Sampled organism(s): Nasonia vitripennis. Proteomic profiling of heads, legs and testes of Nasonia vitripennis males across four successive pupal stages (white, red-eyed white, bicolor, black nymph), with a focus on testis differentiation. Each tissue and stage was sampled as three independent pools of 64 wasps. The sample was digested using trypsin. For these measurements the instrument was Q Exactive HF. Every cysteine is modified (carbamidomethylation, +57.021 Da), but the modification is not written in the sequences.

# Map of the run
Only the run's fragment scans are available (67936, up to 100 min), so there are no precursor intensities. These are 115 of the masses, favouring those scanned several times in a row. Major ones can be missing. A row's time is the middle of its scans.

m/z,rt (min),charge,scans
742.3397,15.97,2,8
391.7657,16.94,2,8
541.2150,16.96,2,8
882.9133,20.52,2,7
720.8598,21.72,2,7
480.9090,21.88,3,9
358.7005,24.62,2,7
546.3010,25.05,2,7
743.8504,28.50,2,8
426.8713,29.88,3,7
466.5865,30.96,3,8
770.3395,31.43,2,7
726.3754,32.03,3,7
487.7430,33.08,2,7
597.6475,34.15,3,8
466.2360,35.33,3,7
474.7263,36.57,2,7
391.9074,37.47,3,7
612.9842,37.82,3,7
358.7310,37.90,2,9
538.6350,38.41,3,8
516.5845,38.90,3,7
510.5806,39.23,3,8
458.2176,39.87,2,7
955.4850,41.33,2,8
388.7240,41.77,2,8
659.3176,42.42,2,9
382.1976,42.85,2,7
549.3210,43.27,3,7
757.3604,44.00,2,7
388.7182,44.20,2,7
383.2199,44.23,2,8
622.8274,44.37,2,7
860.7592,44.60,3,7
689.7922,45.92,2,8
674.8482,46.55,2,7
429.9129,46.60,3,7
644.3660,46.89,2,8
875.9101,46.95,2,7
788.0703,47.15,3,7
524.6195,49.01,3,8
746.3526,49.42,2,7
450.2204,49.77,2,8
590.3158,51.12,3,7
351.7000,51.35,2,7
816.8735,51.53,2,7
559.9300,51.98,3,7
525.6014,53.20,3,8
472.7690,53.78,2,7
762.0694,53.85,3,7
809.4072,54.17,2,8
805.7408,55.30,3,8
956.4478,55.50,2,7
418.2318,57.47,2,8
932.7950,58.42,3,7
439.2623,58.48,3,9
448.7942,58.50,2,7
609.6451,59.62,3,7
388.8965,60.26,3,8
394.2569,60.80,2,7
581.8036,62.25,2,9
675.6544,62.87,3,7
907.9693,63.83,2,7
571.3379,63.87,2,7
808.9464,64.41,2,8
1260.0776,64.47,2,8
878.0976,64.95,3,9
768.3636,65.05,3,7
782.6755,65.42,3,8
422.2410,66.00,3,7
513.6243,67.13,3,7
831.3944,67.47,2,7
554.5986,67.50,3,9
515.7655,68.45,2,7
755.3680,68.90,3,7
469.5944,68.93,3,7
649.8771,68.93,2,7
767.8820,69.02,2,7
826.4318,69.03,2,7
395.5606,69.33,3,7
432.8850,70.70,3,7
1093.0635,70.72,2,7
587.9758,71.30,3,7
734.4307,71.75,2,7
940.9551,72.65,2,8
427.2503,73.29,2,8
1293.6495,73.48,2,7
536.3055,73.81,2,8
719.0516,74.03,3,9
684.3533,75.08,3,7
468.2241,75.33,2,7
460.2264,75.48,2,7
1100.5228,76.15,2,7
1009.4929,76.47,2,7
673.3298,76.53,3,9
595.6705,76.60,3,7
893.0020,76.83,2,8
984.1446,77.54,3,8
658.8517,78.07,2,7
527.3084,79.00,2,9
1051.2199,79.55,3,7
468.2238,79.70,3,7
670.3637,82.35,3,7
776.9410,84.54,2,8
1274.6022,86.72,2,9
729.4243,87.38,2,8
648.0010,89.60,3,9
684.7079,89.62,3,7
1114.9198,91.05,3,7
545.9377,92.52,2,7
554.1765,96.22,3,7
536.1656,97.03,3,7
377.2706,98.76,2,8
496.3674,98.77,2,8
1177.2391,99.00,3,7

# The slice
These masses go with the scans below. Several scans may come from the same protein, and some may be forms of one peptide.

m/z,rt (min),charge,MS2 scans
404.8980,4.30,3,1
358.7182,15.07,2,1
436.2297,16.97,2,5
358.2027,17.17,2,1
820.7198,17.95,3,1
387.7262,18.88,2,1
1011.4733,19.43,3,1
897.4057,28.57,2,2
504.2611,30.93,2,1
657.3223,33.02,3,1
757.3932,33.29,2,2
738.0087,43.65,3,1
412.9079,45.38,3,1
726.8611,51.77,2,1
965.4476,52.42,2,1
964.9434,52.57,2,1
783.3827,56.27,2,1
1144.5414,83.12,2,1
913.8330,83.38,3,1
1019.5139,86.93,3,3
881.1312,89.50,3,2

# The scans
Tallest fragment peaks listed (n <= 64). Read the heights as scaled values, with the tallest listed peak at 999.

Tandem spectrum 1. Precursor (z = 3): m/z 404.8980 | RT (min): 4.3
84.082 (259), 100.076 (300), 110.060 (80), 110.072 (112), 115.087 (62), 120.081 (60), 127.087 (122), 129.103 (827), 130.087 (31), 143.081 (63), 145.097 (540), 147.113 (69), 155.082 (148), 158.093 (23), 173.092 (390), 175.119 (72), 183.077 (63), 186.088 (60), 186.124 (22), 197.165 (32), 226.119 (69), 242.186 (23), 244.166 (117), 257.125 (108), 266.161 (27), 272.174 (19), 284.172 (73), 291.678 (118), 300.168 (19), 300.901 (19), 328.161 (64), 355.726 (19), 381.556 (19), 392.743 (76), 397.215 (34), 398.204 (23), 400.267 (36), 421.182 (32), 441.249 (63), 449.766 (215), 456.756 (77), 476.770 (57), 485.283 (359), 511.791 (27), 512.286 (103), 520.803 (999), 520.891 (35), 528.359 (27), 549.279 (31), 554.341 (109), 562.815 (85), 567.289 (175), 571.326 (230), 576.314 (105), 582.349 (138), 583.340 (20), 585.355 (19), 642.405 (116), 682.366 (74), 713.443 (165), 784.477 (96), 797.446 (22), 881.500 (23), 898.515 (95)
Marked peaks: 147.113 -> y1 +K, 244.166 -> y2 +P, 400.267 -> y3 +R, 528.359 -> y4 +K, 642.405 -> y5 +N, 713.443 -> y6 +A, 784.477 -> y7 +A, 392.743 -> y7++, 898.515 -> y8 +N, 449.766 -> y8++, 485.283 -> y9++ +A, 520.803 -> y10++ +A, 571.326 -> y11++ +T, 173.092 -> b2 +AT, 129.103 -> y1-H2O, 130.087 -> y1-NH3, 881.500 -> y8-NH3, 441.249 -> y8-NH3++, 476.770 -> y9-NH3++, 512.286 -> y10-NH3++, 562.815 -> y11-NH3++, 155.082 -> b2-H2O, 226.119 -> b3-H2O, 145.097 -> a2, 115.087 -> int AA-CO, 143.081 -> int AA, 158.093 -> int AN-CO, 186.088 -> int AN, 257.125 -> int AAN, 328.161 -> int AANA, 84.082 -> Imm-K-NH3
Possible peptides: {"ATAANAANKRPK": 0.99}

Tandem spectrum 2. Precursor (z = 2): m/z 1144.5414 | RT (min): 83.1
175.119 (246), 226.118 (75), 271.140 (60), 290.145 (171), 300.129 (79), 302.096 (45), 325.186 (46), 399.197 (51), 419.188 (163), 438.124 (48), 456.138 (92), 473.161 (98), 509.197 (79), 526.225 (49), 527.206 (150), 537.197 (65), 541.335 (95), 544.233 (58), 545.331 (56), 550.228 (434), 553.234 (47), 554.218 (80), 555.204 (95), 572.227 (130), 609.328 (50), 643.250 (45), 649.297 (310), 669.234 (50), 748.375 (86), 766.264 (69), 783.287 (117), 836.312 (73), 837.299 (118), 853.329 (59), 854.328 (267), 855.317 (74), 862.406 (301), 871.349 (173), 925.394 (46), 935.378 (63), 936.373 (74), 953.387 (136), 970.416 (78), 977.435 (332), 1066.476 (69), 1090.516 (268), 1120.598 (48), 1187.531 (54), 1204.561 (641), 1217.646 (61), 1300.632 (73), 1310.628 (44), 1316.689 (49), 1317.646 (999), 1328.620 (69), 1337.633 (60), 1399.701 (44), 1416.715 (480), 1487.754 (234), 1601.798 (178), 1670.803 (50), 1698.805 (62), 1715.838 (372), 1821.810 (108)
Marked peaks: 175.119 -> y1 +R, 290.145 -> y2 +D, 419.188 -> y3 +E, 550.228 -> y4 +M, 649.297 -> y5 +V, 748.375 -> y6 +V, 862.406 -> y7 +N, 977.435 -> y8 +D, 1090.516 -> y9 +L, 1204.561 -> y10 +N, 1317.646 -> y11 +L, 1416.715 -> y12 +V, 1487.754 -> y13 +A, 1601.798 -> y14 +N, 1715.838 -> y15 +N, 302.096 -> b3 +DGE, 473.161 -> b5 +NG, 572.227 -> b6 +V, 871.349 -> b9 +NNA, 970.416 -> b10 +V, 1310.628 -> b13 +LNL, 1187.531 -> y10-NH3, 1300.632 -> y11-NH3, 1399.701 -> y12-NH3, 1698.805 -> y15-NH3, 456.138 -> b5-NH3, 554.218 -> b6-H2O, 555.204 -> b6-NH3, 783.287 -> b8-NH3, 854.328 -> b9-NH3, 953.387 -> b10-NH3, 1066.476 -> b11-NH3, 544.233 -> a6, 271.140 -> int NGV, 300.129 -> int NNA, 399.197 -> int VNNA
Possible peptides: {"DGENGVNNAVLNLDNVVMEDR with an M+1 precursor": 0.99}

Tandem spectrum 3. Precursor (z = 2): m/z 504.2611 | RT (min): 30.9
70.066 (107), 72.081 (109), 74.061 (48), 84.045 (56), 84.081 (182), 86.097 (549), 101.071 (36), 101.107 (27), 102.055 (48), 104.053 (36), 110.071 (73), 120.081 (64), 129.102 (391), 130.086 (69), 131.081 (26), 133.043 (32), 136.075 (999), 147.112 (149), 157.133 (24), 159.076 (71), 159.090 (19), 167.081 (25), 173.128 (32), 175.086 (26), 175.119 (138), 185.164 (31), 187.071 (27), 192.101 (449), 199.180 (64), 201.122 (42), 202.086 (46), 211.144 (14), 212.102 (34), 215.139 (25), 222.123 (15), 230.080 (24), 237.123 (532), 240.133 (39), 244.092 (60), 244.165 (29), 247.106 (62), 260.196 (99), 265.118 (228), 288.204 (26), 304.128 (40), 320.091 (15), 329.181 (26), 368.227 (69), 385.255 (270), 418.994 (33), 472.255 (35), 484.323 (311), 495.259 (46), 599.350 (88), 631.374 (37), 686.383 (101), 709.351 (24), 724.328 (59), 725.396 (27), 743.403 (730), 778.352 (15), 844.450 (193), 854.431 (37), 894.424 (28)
Marked peaks: 175.119 -> y1 +R, 288.204 -> y2 +I, 385.255 -> y3 +P, 484.323 -> y4 +V, 599.350 -> y5 +D, 686.383 -> y6 +S, 743.403 -> y7 +G, 844.450 -> y8 +T, 265.118 -> b2 +YT, 368.227 -> y3-NH3, 725.396 -> y7-H2O, 247.106 -> b2-H2O, 304.128 -> b3-H2O, 237.123 -> a2, 495.259 -> precursor-H2O++, 131.081 -> int TG-CO, 159.076 -> int TG, 211.144 -> int PI, 70.066 -> Imm-P, 72.081 -> Imm-V, 74.061 -> Imm-T, 86.097 -> Imm-L/I, 136.075 -> Imm-Y
Possible peptides: {"YTGSDVPIR": 0.99}

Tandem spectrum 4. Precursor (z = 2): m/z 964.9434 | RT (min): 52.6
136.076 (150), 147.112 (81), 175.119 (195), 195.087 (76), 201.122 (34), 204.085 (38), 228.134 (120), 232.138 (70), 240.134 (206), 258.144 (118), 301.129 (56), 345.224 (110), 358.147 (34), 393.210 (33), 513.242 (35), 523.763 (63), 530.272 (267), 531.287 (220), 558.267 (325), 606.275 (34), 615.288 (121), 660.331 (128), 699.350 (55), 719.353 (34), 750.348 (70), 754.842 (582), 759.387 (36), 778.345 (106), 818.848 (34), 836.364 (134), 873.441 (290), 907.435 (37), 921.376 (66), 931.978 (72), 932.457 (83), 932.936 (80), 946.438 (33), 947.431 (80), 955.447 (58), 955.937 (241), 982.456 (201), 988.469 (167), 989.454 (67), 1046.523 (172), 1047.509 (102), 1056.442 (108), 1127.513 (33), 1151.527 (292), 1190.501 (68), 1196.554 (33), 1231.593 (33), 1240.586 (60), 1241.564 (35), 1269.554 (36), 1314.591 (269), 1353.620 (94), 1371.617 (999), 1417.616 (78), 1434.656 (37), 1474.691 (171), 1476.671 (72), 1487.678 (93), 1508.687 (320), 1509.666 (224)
Marked peaks: 175.119 -> y1 +R, 232.138 -> y2 +G, 345.224 -> y3 +I, 531.287 -> y5 +GE, 660.331 -> y6 +E, 873.441 -> y8 +NV, 988.469 -> y9 +D, 1151.527 -> y10 +Y, 1314.591 -> y11 +Y, 1371.617 -> y12 +G, 1508.687 -> y13 +H, 754.842 -> y13++, 836.364 -> y14++ +Y, 258.144 -> b3 +GSL, 558.267 -> b5 +YH, 615.288 -> b6 +G, 778.345 -> b7 +Y, 1056.442 -> b9 +YD, 1269.554 -> b11 +NV, 240.134 -> b3-H2O, 530.272 -> a5, 1241.564 -> a11, 955.937 -> precursor-H2O++, 195.087 -> int HG, 201.122 -> int SL, 301.129 -> int YH, 136.076 -> Imm-Y
Possible peptides: {"GSLYHGYYDNVEGEIGR": 0.99}

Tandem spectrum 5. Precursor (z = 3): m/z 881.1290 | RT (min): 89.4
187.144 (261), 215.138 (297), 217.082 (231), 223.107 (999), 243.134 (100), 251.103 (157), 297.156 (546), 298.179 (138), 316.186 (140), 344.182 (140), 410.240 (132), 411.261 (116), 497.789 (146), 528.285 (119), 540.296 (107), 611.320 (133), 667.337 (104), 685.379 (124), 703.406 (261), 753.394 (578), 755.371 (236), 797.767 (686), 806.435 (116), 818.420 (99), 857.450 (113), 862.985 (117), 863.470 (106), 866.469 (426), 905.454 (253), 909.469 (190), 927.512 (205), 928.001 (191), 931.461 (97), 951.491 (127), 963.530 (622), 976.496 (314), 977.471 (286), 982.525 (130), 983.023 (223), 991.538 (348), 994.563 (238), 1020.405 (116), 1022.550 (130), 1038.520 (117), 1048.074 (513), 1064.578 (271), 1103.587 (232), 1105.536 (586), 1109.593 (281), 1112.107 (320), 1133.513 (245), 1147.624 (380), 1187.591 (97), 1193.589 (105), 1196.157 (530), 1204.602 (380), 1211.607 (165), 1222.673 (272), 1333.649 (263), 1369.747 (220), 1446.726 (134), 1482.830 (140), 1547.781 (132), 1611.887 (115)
Marked peaks: 703.406 -> y6, 866.469 -> y7 +Y, 994.563 -> y8 +K, 497.789 -> y8++, 1109.593 -> y9 +D, 1222.673 -> y10 +L, 1369.747 -> y11 +F, 685.379 -> y11++, 1482.830 -> y12 +L, 1611.887 -> y13 +E, 806.435 -> y13++, 862.985 -> y14++ +L, 927.512 -> y15++ +E, 991.538 -> y16++ +Q, 1048.074 -> y17++ +L, 1112.107 -> y18++ +Q, 1147.624 -> y19++ +A, 1196.157 -> y20++ +P, 797.767 -> y20+++, 251.103 -> b2 +SY, 982.525 -> y16-H2O++, 983.023 -> y16-NH3++, 1103.587 -> y18-NH3++, 223.107 -> a2, 243.134 -> int EL, 297.156 -> int PAQ, 410.240 -> int PAQL, 667.337 -> int PAQLQE
Possible peptides: {"SYPAQLQELELFLDKYSNLLTR": 0.90}
Another precursor seems to contribute: TITLEVEASDTIENVK, charge 2, m/z 881.46; its peaks: 215.138 -> b2, 316.186 -> b3, 905.454 -> y8, 976.496 -> y9, 1105.536 -> y10, 1204.602 -> y11, 1333.649 -> y12, 1446.726 -> y13, 1547.781 -> y14

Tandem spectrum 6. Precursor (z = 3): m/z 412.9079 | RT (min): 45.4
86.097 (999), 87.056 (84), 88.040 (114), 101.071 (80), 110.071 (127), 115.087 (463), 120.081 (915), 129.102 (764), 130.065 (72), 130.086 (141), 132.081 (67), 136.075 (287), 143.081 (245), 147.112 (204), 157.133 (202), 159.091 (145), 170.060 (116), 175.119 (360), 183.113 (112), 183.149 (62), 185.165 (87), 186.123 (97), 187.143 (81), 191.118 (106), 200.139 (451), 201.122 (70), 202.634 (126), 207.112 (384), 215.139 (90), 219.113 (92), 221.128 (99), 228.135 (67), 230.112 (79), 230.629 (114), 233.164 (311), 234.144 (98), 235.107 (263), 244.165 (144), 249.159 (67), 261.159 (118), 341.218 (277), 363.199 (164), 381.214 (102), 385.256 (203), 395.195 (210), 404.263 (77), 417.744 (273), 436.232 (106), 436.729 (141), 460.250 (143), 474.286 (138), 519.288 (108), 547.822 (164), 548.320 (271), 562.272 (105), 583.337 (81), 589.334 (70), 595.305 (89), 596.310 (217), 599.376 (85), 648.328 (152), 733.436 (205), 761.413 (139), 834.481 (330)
Marked peaks: 175.119 -> y1 +R, 385.256 -> y3 +PI, 548.320 -> y4 +Y, 733.436 -> y6 +GK, 834.481 -> y7 +T, 417.744 -> y7++, 474.286 -> y8++ +L, 547.822 -> y9++ +F, 583.337 -> y10++ +A, 143.081 -> b2 +AA, 115.087 -> a2, 86.097 -> Imm-L/I, 120.081 -> Imm-F, 136.075 -> Imm-Y
Possible peptides: {"AAFLTGKYPIR": 0.99}

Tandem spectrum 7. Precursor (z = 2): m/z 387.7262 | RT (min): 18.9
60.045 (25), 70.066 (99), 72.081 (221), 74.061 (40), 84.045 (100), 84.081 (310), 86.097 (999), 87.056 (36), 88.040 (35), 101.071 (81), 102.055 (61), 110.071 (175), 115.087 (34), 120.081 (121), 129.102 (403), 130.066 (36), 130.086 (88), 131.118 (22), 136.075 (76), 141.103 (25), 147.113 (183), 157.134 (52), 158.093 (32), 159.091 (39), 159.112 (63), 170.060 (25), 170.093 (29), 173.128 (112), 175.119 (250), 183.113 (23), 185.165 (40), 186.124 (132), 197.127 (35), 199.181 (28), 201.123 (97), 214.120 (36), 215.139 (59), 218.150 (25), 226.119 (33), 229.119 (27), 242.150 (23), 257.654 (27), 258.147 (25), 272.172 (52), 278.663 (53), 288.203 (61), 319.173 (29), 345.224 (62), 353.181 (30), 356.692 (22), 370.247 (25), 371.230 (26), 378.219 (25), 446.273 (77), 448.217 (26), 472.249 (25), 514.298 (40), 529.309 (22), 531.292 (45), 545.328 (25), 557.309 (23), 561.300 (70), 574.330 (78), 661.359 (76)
Marked peaks: 175.119 -> y1 +R, 288.203 -> y2 +L, 345.224 -> y3 +G, 446.273 -> y4 +T, 574.330 -> y5 +Q, 661.359 -> y6 +S, 201.123 -> b2 +LS, 158.093 -> y1-NH3, 557.309 -> y5-NH3, 278.663 -> y5-H2O++, 183.113 -> b2-H2O, 173.128 -> a2, 60.045 -> Imm-S, 74.061 -> Imm-T, 84.045 -> Imm-Q-NH3, 86.097 -> Imm-L/I, 101.071 -> Imm-Q
Possible peptides: {"LSQTGLR": 0.99}

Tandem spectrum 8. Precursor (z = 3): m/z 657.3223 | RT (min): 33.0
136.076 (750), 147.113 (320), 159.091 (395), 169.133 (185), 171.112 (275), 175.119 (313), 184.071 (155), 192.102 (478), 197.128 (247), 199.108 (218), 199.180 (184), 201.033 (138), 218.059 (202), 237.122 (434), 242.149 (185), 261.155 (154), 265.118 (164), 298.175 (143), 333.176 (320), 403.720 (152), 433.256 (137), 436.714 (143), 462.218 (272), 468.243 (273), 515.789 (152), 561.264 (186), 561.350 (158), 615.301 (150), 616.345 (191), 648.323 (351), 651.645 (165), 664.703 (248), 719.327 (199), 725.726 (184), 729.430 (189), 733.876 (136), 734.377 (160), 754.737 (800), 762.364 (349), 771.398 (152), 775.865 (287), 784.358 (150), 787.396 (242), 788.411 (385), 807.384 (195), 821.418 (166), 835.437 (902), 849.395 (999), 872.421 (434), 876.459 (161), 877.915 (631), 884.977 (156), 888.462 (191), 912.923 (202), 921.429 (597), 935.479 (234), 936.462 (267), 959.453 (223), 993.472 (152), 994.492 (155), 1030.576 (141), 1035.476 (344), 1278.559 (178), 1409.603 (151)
Marked peaks: 147.113 -> y1 +K, 333.176 -> y3 +GE, 462.218 -> y4 +E, 648.323 -> y6 +SV, 762.364 -> y7 +N, 849.395 -> y8 +S, 1035.476 -> y9 +W, 1278.559 -> y11 +NE, 1409.603 -> y12 +M, 921.429 -> y16++, 561.350 -> b5, 403.720 -> b7++ +MN, 935.479 -> b8 +E, 468.243 -> b8++, 912.923 -> y16-NH3++, 651.645 -> precursor-NH3+++, 433.256 -> int PVVH, 159.091 -> Imm-W
Possible peptides: {"KPVVHMNEWSNSVEGEK": 0.99}

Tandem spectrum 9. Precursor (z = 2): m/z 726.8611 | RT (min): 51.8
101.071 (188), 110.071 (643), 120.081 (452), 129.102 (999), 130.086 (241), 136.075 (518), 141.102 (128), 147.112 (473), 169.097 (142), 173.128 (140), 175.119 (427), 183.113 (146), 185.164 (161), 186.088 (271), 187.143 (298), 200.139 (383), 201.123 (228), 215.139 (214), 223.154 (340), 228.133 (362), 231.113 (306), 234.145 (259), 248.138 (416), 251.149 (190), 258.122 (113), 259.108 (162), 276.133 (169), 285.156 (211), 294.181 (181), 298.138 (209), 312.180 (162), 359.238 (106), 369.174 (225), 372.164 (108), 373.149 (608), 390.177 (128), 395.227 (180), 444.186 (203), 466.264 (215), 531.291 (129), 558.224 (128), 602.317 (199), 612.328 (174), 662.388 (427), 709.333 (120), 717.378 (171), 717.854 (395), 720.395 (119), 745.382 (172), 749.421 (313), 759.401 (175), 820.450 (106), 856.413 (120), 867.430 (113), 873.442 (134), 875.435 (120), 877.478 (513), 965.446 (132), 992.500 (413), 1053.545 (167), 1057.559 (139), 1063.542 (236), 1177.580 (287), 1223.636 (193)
Marked peaks: 147.112 -> y1 +K, 294.181 -> y2 +F, 395.227 -> y3 +T, 466.264 -> y4 +A, 662.388 -> y6 +PV, 749.421 -> y7 +S, 820.450 -> y8 +A, 877.478 -> y9 +G, 992.500 -> y10 +D, 1063.542 -> y11 +A, 1177.580 -> y12 +N, 276.133 -> b2 +QF, 390.177 -> b3 +N, 129.102 -> y1-H2O, 130.086 -> y1-NH3, 258.122 -> b2-H2O, 259.108 -> b2-NH3, 372.164 -> b3-H2O, 373.149 -> b3-NH3, 444.186 -> b4-NH3, 558.224 -> b5-H2O, 101.071 -> a1, 248.138 -> a2, 717.854 -> precursor-H2O++, 186.088 -> int NA, 120.081 -> Imm-F
Possible peptides: {"QFNADGASPVATFK": 0.99}

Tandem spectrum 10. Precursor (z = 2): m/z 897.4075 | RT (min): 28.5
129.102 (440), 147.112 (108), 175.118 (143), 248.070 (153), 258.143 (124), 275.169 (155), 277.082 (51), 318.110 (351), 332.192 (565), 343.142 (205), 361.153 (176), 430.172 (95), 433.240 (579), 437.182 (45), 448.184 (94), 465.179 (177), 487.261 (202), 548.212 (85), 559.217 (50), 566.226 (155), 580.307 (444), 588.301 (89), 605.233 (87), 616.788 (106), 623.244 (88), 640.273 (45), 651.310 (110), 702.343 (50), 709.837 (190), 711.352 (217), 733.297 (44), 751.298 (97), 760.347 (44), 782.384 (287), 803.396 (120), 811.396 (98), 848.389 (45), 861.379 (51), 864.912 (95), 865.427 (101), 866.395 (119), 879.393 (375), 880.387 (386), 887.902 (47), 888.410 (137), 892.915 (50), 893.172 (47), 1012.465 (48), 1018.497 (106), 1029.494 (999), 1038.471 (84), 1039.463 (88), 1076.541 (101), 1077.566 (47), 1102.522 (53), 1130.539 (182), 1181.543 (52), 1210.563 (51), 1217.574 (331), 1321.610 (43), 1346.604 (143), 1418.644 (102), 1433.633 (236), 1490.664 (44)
Marked peaks: 175.118 -> y1 +R, 487.261 -> y4 +PNT, 588.301 -> y5 +T, 702.343 -> y6 +N, 803.396 -> y7 +T, 1029.494 -> y9 +PE, 1130.539 -> y10 +T, 1217.574 -> y11 +S, 1346.604 -> y12 +E, 1433.633 -> y13 +S, 248.070 -> b2 +CS, 361.153 -> b3 +L, 448.184 -> b4 +S, 1012.465 -> y9-NH3, 343.142 -> b3-H2O, 430.172 -> b4-H2O, 559.217 -> b5-H2O
Possible peptides: {"CSLSESTPETNTPNTR": 0.90}

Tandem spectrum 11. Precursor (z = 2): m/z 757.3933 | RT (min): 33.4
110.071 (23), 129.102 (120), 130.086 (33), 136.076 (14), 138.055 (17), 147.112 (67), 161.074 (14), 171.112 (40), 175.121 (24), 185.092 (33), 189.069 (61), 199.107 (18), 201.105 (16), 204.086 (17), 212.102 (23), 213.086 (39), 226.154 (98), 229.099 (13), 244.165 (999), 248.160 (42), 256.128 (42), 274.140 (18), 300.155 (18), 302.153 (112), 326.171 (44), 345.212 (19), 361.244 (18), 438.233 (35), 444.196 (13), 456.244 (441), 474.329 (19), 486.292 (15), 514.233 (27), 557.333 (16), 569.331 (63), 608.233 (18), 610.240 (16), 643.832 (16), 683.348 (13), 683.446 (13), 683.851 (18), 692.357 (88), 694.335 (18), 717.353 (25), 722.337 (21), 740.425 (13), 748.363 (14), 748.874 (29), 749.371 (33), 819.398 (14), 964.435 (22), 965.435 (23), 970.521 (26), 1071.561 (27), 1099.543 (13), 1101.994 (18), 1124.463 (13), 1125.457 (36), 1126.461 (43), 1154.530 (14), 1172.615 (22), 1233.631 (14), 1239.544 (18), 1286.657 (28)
Marked peaks: none made
Possible peptides: unknown

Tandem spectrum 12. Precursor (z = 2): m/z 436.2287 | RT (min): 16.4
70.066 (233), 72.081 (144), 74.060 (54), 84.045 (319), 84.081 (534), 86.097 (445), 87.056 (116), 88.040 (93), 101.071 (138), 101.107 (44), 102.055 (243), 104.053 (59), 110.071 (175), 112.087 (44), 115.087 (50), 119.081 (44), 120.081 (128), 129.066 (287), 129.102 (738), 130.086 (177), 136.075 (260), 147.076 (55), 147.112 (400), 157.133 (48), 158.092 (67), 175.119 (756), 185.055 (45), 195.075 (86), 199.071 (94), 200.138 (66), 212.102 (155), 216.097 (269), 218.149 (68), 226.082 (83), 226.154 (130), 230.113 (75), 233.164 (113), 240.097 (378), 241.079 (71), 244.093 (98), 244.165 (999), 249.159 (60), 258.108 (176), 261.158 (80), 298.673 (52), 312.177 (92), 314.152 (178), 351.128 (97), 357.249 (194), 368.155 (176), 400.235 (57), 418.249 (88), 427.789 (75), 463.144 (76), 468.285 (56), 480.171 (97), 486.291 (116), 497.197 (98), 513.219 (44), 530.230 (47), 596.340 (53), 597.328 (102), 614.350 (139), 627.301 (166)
Marked peaks: 147.112 -> y1 +K, 244.165 -> y2 +P, 357.249 -> y3 +L, 486.291 -> y4 +E, 614.350 -> y5 +Q, 258.108 -> b2 +EQ, 129.102 -> y1-H2O, 130.086 -> y1-NH3, 226.154 -> y2-H2O, 468.285 -> y4-H2O, 596.340 -> y5-H2O, 597.328 -> y5-NH3, 298.673 -> y5-H2O++, 240.097 -> b2-H2O, 241.079 -> b2-NH3, 368.155 -> b3-H2O, 497.197 -> b4-H2O, 102.055 -> a1, 230.113 -> a2, 70.066 -> Imm-P, 84.045 -> Imm-E-H2O, 84.081 -> Imm-K-NH3, 86.097 -> Imm-L/I, 101.071 -> Imm-Q, 101.107 -> Imm-K
Possible peptides: {"EQQELPK": 0.95}

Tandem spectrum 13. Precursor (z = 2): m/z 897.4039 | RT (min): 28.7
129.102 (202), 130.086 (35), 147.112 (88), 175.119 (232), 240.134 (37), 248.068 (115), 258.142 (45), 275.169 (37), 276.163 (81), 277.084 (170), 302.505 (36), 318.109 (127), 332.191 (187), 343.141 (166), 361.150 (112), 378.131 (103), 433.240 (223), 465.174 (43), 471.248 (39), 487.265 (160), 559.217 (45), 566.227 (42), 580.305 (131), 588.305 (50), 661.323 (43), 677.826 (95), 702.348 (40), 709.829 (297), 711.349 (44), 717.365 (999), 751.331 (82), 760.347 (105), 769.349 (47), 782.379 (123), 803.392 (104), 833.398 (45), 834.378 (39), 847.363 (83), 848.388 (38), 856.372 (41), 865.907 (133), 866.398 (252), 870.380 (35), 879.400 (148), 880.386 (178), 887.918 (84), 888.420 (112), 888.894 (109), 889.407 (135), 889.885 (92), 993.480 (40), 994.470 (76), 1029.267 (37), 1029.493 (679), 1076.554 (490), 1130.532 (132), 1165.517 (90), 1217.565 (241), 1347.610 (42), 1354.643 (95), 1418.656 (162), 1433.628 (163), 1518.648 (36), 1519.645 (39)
Same precursor as scan 10 and at about the same time. Recurring here: that scan's y4, y5, y6, y7, y9, y10, y11 and y13.
Marked peaks: 175.119 -> y1 +R, 276.163 -> y2 +T, 487.265 -> y4 +PN, 588.305 -> y5 +T, 702.348 -> y6 +N, 803.392 -> y7 +T, 1029.493 -> y9 +PE, 1130.532 -> y10 +T, 1217.565 -> y11 +S, 1433.628 -> y13 +SE, 248.068 -> b2 +CS, 361.150 -> b3 +L, 1518.648 -> b14, 343.141 -> b3-H2O, 559.217 -> b5-H2O, 888.894 -> precursor-NH3++, 1519.645 -> b14 13C
Possible peptides: {"CSLSESTPETNTPNTR": 0.99}

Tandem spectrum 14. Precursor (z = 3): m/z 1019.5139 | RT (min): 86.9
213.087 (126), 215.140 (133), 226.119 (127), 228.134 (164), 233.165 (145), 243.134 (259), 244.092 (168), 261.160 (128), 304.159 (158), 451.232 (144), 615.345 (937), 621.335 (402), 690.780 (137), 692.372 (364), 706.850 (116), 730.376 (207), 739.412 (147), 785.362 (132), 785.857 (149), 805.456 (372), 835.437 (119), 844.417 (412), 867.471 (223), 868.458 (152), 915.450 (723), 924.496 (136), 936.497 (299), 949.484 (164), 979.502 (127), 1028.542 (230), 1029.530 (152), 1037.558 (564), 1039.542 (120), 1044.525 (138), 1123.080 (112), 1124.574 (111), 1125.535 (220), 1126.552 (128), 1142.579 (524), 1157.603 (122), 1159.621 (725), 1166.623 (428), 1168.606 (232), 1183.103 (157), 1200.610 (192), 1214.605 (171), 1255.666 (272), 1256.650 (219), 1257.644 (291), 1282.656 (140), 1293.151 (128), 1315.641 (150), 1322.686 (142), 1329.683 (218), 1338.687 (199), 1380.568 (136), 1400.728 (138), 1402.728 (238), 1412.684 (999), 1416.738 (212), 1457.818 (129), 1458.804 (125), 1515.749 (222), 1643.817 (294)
Marked peaks: 304.159 -> y2 +ER, 451.232 -> y3 +F, 226.119 -> y3++, 621.335 -> y5 +GL, 692.372 -> y6 +A, 805.456 -> y7 +L, 936.497 -> y8 +M, 1200.610 -> y10 +YT, 1315.641 -> y11 +D, 1412.684 -> y12 +P, 706.850 -> y12++, 739.412 -> b6, 867.471 -> b7 +Q, 924.496 -> b8 +G, 1166.623 -> b10 +LE, 1329.683 -> b11 +Y, 1400.728 -> b12 +A, 1515.749 -> b13 +D, 1643.817 -> b14 +Q
Possible peptides: {"VFLEHIQGLEYADQPDYTMLAGLFER with an M+1 precursor": 0.90}

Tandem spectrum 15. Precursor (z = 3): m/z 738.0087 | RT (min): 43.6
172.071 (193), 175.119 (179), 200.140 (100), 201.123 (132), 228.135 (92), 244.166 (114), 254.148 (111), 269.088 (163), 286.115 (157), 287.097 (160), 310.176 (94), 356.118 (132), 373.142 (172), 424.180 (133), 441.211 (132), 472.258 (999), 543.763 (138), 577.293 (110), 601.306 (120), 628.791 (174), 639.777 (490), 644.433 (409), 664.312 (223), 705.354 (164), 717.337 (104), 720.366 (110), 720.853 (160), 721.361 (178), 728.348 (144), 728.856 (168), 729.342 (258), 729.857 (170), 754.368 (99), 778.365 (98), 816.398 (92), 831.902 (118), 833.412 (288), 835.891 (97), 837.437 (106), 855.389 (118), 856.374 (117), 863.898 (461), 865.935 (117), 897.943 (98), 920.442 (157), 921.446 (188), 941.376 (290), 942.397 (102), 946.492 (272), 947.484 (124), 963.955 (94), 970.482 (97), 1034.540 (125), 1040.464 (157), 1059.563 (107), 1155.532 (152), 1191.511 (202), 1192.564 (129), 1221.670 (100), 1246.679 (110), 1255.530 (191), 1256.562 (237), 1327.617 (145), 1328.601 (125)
Marked peaks: 472.258 -> y4, 601.306 -> y5 +E, 837.437 -> y7 +HV, 1155.532 -> y10 +GNM[Oxidation], 628.791 -> y11++ +T, 1327.617 -> y12 +A, 664.312 -> y12++, 720.853 -> y13++ +L, 778.365 -> y14++ +D, 863.898 -> y16++ +GN, 920.442 -> y17++ +L, 963.955 -> y18++ +S, 172.071 -> b2 +NG, 286.115 -> b3 +N, 373.142 -> b4 +S, 831.902 -> y16-CH4SO++, 855.389 -> y16-NH3++, 269.088 -> b3-NH3, 356.118 -> b4-NH3, 1040.464 -> b11-NH3, 287.097 -> int GND, 721.361 -> y13++ 13C
Possible peptides: {"NGNSLGNDLATGNM[Oxidation]HVEPPMK": 0.99}
Another precursor seems to contribute: EASELLQQSDVTR, charge 2, m/z 738.37; its peaks: 175.119 -> y1, 577.293 -> y5, 705.354 -> y6, 833.412 -> y7, 946.492 -> y8

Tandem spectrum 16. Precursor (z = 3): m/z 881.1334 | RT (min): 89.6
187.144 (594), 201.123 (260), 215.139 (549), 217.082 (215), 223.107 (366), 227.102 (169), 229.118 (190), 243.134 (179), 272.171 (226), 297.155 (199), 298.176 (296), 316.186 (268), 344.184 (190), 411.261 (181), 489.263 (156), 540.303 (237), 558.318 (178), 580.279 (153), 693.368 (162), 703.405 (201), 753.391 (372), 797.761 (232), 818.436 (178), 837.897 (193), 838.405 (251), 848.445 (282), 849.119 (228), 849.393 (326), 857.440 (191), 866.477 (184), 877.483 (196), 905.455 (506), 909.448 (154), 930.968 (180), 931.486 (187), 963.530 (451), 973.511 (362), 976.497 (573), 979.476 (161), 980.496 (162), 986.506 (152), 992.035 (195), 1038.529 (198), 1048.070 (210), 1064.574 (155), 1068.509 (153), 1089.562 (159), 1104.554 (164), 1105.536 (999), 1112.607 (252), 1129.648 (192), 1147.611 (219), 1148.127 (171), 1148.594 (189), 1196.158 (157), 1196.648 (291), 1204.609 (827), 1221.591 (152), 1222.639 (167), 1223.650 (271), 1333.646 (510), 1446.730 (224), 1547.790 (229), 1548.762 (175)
The same precursor as scan 5 and at about the same time. Recurring here: that scan's y6, y7, y17++, y19++, y20++ and y20+++.
Marked peaks: 703.405 -> y6, 866.477 -> y7 +Y, 1048.070 -> y17++, 1147.611 -> y19++ +AQ, 1196.158 -> y20++ +P, 797.761 -> y20+++, 223.107 -> a2
Possible peptides: {"SYPAQLQELELFLDKYSNLLTR": 0.60}
Another precursor seems to contribute: TITLEVEASDTIENVK, charge 2, m/z 881.46; its peaks: 215.139 -> b2, 316.186 -> b3, 489.263 -> y4, 905.455 -> y8, 1105.536 -> y10, 1333.646 -> y12, 1446.730 -> y13

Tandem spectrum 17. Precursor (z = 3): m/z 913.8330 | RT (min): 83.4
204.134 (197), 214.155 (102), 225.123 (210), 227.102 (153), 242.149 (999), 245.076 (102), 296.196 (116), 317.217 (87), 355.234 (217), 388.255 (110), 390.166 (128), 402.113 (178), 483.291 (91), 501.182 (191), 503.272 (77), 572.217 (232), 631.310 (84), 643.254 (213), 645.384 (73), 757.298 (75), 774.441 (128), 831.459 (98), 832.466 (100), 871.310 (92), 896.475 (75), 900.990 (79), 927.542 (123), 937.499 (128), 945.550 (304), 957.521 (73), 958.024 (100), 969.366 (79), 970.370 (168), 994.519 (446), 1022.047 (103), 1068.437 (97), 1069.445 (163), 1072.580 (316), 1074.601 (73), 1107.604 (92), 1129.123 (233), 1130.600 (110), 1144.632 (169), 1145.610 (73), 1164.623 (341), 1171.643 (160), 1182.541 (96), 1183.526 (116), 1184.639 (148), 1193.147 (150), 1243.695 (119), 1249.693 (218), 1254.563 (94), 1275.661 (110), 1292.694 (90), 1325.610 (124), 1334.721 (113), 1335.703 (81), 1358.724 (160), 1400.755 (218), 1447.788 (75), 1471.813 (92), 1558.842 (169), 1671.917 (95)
Marked peaks: 204.134 -> y2 +GK, 317.217 -> y3 +I, 774.441 -> y7, 937.499 -> y8 +Y, 994.519 -> y9 +G, 1107.604 -> y10 +L, 1164.623 -> y11 +G, 1292.694 -> y12 +Q, 832.466 -> b8, 945.550 -> b9 +L, 1171.643 -> b11 +PE, 1334.721 -> b12 +Y, 1447.788 -> b13 +L, 1275.661 -> y12-NH3, 927.542 -> b9-H2O, 1558.842 -> b14-NH3, 390.166 -> int PEY, 631.310 -> int PEYLQ
Possible peptides: {"GLPVHVQTLPEYLQGLGYETNLIGK": 0.99}

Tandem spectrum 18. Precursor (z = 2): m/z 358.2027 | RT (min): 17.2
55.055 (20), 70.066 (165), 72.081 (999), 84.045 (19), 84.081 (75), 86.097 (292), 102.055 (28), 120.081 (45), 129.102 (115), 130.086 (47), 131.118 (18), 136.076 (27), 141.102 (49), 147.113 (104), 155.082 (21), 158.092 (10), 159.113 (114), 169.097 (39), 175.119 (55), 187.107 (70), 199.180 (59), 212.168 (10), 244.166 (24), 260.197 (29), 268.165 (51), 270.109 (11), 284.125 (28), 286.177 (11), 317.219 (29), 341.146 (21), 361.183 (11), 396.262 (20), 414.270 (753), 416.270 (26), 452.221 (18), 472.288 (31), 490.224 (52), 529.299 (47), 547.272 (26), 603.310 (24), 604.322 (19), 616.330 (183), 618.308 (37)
Marked peaks: 147.113 -> y1 +K, 260.197 -> y2 +L, 317.219 -> y3 +G, 414.270 -> y4 +P, 529.299 -> y5 +D, 616.330 -> y6 +S, 187.107 -> b2 +VS, 129.102 -> y1-H2O, 130.086 -> y1-NH3, 396.262 -> y4-H2O, 169.097 -> b2-H2O, 284.125 -> b3-H2O, 159.113 -> a2, 155.082 -> int PG, 268.165 -> int PGL, 270.109 -> int DPG, 70.066 -> Imm-P, 72.081 -> Imm-V, 84.081 -> Imm-K-NH3, 86.097 -> Imm-L/I
Possible peptides: {"VSDPGLK": 0.99}

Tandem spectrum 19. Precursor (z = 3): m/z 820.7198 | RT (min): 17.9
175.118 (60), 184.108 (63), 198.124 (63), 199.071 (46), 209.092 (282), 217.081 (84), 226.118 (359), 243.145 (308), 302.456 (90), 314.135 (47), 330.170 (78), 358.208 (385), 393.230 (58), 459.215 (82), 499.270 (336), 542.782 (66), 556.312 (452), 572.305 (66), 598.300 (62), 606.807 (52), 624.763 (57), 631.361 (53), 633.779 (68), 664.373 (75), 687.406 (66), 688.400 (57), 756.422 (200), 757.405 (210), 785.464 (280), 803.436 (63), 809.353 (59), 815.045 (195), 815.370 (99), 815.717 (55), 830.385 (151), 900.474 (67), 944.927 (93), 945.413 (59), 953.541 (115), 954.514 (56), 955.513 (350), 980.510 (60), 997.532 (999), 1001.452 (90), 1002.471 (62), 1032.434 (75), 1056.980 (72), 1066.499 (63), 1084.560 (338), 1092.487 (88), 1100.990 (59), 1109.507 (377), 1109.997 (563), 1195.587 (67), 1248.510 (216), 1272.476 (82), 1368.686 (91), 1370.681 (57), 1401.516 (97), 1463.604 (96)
Marked peaks: 358.208 -> y3 +PNK, 556.312 -> y5 +PT, 785.464 -> y7 +TK, 393.230 -> y7++, 900.474 -> y8 +D, 997.532 -> y9 +P, 499.270 -> y9++, 1084.560 -> y10 +S, 542.782 -> y10++, 606.807 -> y11++ +Q, 944.927 -> y17++, 1109.507 -> y20++ +SEL, 243.145 -> b2 +NK, 459.215 -> b4 +SE, 572.305 -> b5 +L, 830.385 -> b7 +EE, 1032.434 -> b9 +SD, 1248.510 -> b11 +TD, 624.763 -> b11++, 1463.604 -> b13 +QS, 1001.452 -> b18++, 980.510 -> y9-NH3, 1195.587 -> y11-NH3, 598.300 -> y11-NH3++, 1056.980 -> y19-H2O++, 1100.990 -> y20-NH3++, 226.118 -> b2-NH3, 815.045 -> precursor-NH3+++, 199.071 -> int SE-H2O, 217.081 -> int SE, 314.135 -> int PDT
Possible peptides: {"NKSELEESDTDQSPDTKPTPNK": 0.99}

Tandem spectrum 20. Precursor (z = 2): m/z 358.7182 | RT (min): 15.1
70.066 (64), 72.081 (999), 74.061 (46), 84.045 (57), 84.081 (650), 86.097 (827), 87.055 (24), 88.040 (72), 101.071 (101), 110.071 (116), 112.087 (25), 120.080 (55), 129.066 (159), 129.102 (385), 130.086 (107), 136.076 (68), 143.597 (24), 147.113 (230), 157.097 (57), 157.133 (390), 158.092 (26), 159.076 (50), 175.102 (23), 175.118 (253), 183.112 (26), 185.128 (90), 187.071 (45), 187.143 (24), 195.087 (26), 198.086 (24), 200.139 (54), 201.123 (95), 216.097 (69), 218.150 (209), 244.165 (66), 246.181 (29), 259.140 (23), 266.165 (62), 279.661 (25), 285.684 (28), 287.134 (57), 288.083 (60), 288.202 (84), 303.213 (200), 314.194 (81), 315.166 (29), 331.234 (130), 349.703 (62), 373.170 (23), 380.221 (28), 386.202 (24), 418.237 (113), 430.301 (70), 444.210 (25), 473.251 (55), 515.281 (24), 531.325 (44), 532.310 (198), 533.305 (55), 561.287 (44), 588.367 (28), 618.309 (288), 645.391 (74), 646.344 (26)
Marked peaks: 147.113 -> y1 +K, 218.150 -> y2 +A, 331.234 -> y3 +L, 430.301 -> y4 +V, 588.367 -> y6 +SA, 645.391 -> y7 +G, 129.066 -> b2 +AG, 216.097 -> b3 +S, 287.134 -> b4 +A, 386.202 -> b5 +V, 129.102 -> y1-H2O, 130.086 -> y1-NH3, 200.139 -> y2-H2O, 201.123 -> y2-NH3, 285.684 -> y6-H2O++, 314.194 -> y7-H2O++, 198.086 -> b3-H2O, 101.071 -> a2, 259.140 -> a4, 157.133 -> int LA-CO, 159.076 -> int SA, 185.128 -> int LA, 315.166 -> int GSAV, 72.081 -> Imm-V, 84.081 -> Imm-K-NH3, 86.097 -> Imm-L/I
Possible peptides: {"AGSAVLAK": 0.99}

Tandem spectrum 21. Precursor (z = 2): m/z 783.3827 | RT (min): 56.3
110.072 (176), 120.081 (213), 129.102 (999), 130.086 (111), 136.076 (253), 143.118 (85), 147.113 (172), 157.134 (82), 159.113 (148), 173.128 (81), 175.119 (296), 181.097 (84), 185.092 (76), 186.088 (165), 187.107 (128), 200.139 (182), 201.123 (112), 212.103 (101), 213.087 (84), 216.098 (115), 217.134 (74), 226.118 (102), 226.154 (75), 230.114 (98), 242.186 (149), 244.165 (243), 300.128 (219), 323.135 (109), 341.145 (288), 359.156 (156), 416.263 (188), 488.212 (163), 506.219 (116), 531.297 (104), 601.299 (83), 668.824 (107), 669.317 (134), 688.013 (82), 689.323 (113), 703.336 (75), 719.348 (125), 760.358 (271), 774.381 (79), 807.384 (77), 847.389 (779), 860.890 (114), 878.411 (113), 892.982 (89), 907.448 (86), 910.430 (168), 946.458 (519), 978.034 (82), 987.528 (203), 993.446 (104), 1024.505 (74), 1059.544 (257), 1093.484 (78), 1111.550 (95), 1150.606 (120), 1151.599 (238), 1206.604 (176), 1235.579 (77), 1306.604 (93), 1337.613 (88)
Marked peaks: 175.119 -> y1 +R, 416.263 -> y4 +GAI, 703.336 -> y7 +GDD, 760.358 -> y8 +G, 847.389 -> y9 +S, 946.458 -> y10 +V, 1059.544 -> y11 +L, 1206.604 -> y12 +F, 359.156 -> b3 +ETQ, 213.087 -> b2-H2O, 341.145 -> b3-H2O, 488.212 -> b4-H2O, 601.299 -> b5-H2O, 120.081 -> Imm-F
Possible peptides: {"ETQFLVSGGDDGAIR with an M+1 precursor": 0.99}

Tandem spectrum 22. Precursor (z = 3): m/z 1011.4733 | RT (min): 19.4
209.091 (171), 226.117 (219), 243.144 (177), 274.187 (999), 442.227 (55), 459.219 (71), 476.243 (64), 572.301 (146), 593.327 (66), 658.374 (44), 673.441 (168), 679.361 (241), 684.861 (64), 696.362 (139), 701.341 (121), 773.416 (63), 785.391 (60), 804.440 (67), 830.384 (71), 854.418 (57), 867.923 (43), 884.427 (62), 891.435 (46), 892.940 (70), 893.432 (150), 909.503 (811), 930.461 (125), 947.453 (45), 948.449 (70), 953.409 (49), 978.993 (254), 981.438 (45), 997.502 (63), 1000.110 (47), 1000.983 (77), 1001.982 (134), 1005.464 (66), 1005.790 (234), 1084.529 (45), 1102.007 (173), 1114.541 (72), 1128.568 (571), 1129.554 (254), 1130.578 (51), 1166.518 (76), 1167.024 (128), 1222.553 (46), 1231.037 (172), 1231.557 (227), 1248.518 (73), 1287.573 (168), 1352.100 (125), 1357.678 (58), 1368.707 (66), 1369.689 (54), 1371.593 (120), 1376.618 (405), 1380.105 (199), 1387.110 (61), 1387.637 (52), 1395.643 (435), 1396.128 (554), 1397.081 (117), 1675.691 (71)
Relative to scan 19, this peptide measures about 572.26 Da heavier. Recurring here: scan 19's b2, b4, b5, b7 and b11. Moved by the same mass, divided by the ion's charge: scan 19's y3 to 930.461 (y8 here), y5 to 1128.568 (y10 here), y7++ to 679.361 (y12++ here), y9++ to 785.391 (y14++ here), y11++ to 892.940 (y16++ here).
Marked peaks: 274.187 -> y2 +VR, 476.243 -> y4 +SD, 930.461 -> y8, 1128.568 -> y10 +PT, 679.361 -> y12++ +TK, 785.391 -> y14++ +PD, 892.940 -> y16++ +QS, 1000.983 -> y18++ +TD, 1102.007 -> y20++ +SD, 1166.518 -> y21++ +E, 1231.037 -> y22++ +E, 1287.573 -> y23++ +L, 1352.100 -> y24++ +E, 1395.643 -> y25++ +S, 243.144 -> b2 +NK, 459.219 -> b4 +SE, 572.301 -> b5 +L, 701.341 -> b6 +E, 830.384 -> b7 +E, 1248.518 -> b11, 1675.691 -> b15, 1380.105 -> b25++, 884.427 -> y16-NH3++, 1222.553 -> y22-NH3++, 1387.110 -> y25-NH3++, 226.117 -> b2-NH3, 1371.593 -> b25-NH3++, 1005.464 -> precursor-H2O+++, 1005.790 -> precursor-NH3+++, 442.227 -> int PDTK, 1167.024 -> y21++ 13C
Possible peptides: {"NKSELEESDTDQSPDTKPTPNKDSDVR": 0.99}

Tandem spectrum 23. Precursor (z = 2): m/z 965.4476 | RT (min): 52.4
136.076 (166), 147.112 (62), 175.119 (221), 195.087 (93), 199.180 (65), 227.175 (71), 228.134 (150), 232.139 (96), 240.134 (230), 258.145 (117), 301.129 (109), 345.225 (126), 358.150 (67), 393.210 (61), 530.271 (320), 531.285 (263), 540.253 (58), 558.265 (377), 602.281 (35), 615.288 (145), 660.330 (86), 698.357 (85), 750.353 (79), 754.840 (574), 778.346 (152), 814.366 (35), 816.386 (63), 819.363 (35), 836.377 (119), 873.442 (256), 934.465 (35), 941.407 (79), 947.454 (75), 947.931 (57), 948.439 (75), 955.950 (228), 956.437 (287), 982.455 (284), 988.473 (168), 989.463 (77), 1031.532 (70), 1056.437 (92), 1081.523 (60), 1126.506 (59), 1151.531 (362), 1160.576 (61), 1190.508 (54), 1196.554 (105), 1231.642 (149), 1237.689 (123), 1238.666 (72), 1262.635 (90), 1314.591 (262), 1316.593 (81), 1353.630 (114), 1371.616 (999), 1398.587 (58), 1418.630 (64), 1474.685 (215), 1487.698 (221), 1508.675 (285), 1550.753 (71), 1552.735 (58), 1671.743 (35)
Marked peaks: 175.119 -> y1 +R, 232.139 -> y2 +G, 345.225 -> y3 +I, 531.285 -> y5 +GE, 660.330 -> y6 +E, 873.442 -> y8 +NV, 988.473 -> y9 +D, 1151.531 -> y10 +Y, 1314.591 -> y11 +Y, 1371.616 -> y12 +G, 1508.675 -> y13 +H, 754.840 -> y13++, 1671.743 -> y14 +Y, 836.377 -> y14++, 258.145 -> b3 +GSL, 558.265 -> b5 +YH, 615.288 -> b6 +G, 778.346 -> b7 +Y, 941.407 -> b8 +Y, 1056.437 -> b9 +D, 1398.587 -> b12 +NVE, 240.134 -> b3-H2O, 540.253 -> b5-H2O, 530.271 -> a5, 750.353 -> a7, 955.950 -> precursor-H2O++, 956.437 -> precursor-NH3++, 195.087 -> int HG, 301.129 -> int YH, 358.150 -> int YHG, 136.076 -> Imm-Y
Possible peptides: {"GSLYHGYYDNVEGEIGR with an M+1 precursor": 0.99}

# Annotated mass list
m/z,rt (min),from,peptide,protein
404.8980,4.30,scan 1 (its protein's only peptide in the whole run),ATAANAANKRPK,Bromodomain-containing protein 2 (A0A7M7Q218) (rests on one peptide)
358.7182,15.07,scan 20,AGSAVLAK,hydroxymethylglutaryl-CoA lyase (A0A7M7G7W0)
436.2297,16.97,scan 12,EQQELPK,Ig-like domain-containing protein (A0A7M7G3Q5)
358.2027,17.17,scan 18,VSDPGLK,Ig-like domain-containing protein (A0A7M7G3Q5)
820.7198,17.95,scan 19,NKSELEESDTDQSPDTKPTPNK,Ig-like domain-containing protein (A0A7M7G3Q5)
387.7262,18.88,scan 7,LSQTGLR,hydroxymethylglutaryl-CoA lyase (A0A7M7G7W0)
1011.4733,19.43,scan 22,NKSELEESDTDQSPDTKPTPNKDSDVR,Ig-like domain-containing protein (A0A7M7G3Q5)
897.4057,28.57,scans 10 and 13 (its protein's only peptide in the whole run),CSLSESTPETNTPNTR,Protein kinase domain-containing protein (A0A7M7H3E0) (rests on one peptide)
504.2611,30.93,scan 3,YTGSDVPIR,Ig-like domain-containing protein (A0A7M7G3Q5)
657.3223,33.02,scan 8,KPVVHMNEWSNSVEGEK,Ig-like domain-containing protein (A0A7M7G3Q5)
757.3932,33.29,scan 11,unlabelled,-
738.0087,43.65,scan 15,NGNSLGNDLATGNM[Oxidation]HVEPPMK,Ig-like domain-containing protein (A0A7M7G3Q5)
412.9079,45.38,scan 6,AAFLTGKYPIR,Sulfatase N-terminal domain-containing protein (A0A7M7Q5W6)
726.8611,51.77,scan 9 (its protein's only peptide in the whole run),QFNADGASPVATFK,Glutamate-rich WD repeat-containing protein 1 (A0A7M7QG19) (rests on one peptide)
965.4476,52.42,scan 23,GSLYHGYYDNVEGEIGR with an M+1 precursor,Sulfatase N-terminal domain-containing protein (A0A7M7Q5W6)
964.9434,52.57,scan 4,GSLYHGYYDNVEGEIGR,Sulfatase N-terminal domain-containing protein (A0A7M7Q5W6)
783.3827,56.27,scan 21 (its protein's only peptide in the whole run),ETQFLVSGGDDGAIR with an M+1 precursor,Glutamate-rich WD repeat-containing protein 1 (A0A7M7QG19) (rests on one peptide)
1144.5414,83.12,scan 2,DGENGVNNAVLNLDNVVMEDR with an M+1 precursor,Ig-like domain-containing protein (A0A7M7G3Q5)
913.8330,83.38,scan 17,GLPVHVQTLPEYLQGLGYETNLIGK,Sulfatase N-terminal domain-containing protein (A0A7M7Q5W6)
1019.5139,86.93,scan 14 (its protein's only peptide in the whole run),VFLEHIQGLEYADQPDYTMLAGLFER with an M+1 precursor,Protein kinase domain-containing protein (A0A7M7H3E0) (rests on one peptide)
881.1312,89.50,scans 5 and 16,SYPAQLQELELFLDKYSNLLTR,Sulfatase N-terminal domain-containing protein (A0A7M7Q5W6)

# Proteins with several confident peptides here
- Scans 2, 3, 8, 12, 15, 18, 19 and 22: 8 peptides of Ig-like domain-containing protein (100119100, A0A7M7G3Q5). These scans cover residues 28-36, 59-79, 150-156, 201-217, 226-232, 254-274 and 334-360 of its 363 residues.
- Scans 4, 5, 6, 17 and 23: 4 peptides of Sulfatase N-terminal domain-containing protein (100120251, A0A7M7Q5W6). These scans cover residues 77-87, 102-126, 422-438 and 524-545 of its 604 residues. Scan 16 may belong here too.
- Scans 7 and 20: 2 peptides of hydroxymethylglutaryl-CoA lyase (100120133, A0A7M7G7W0). These scans cover residues 57-63 and 314-321 of its 327 residues.
- Scans 9 and 21: 2 peptides of Glutamate-rich WD repeat-containing protein 1 (100117224, A0A7M7QG19). These scans cover residues 336-350 and 356-369 of its 463 residues.
- Scans 10, 13 and 14: 2 peptides of Protein kinase domain-containing protein (A0A7M7H3E0). These scans cover residues 281-306 and 961-976 of its 1192 residues.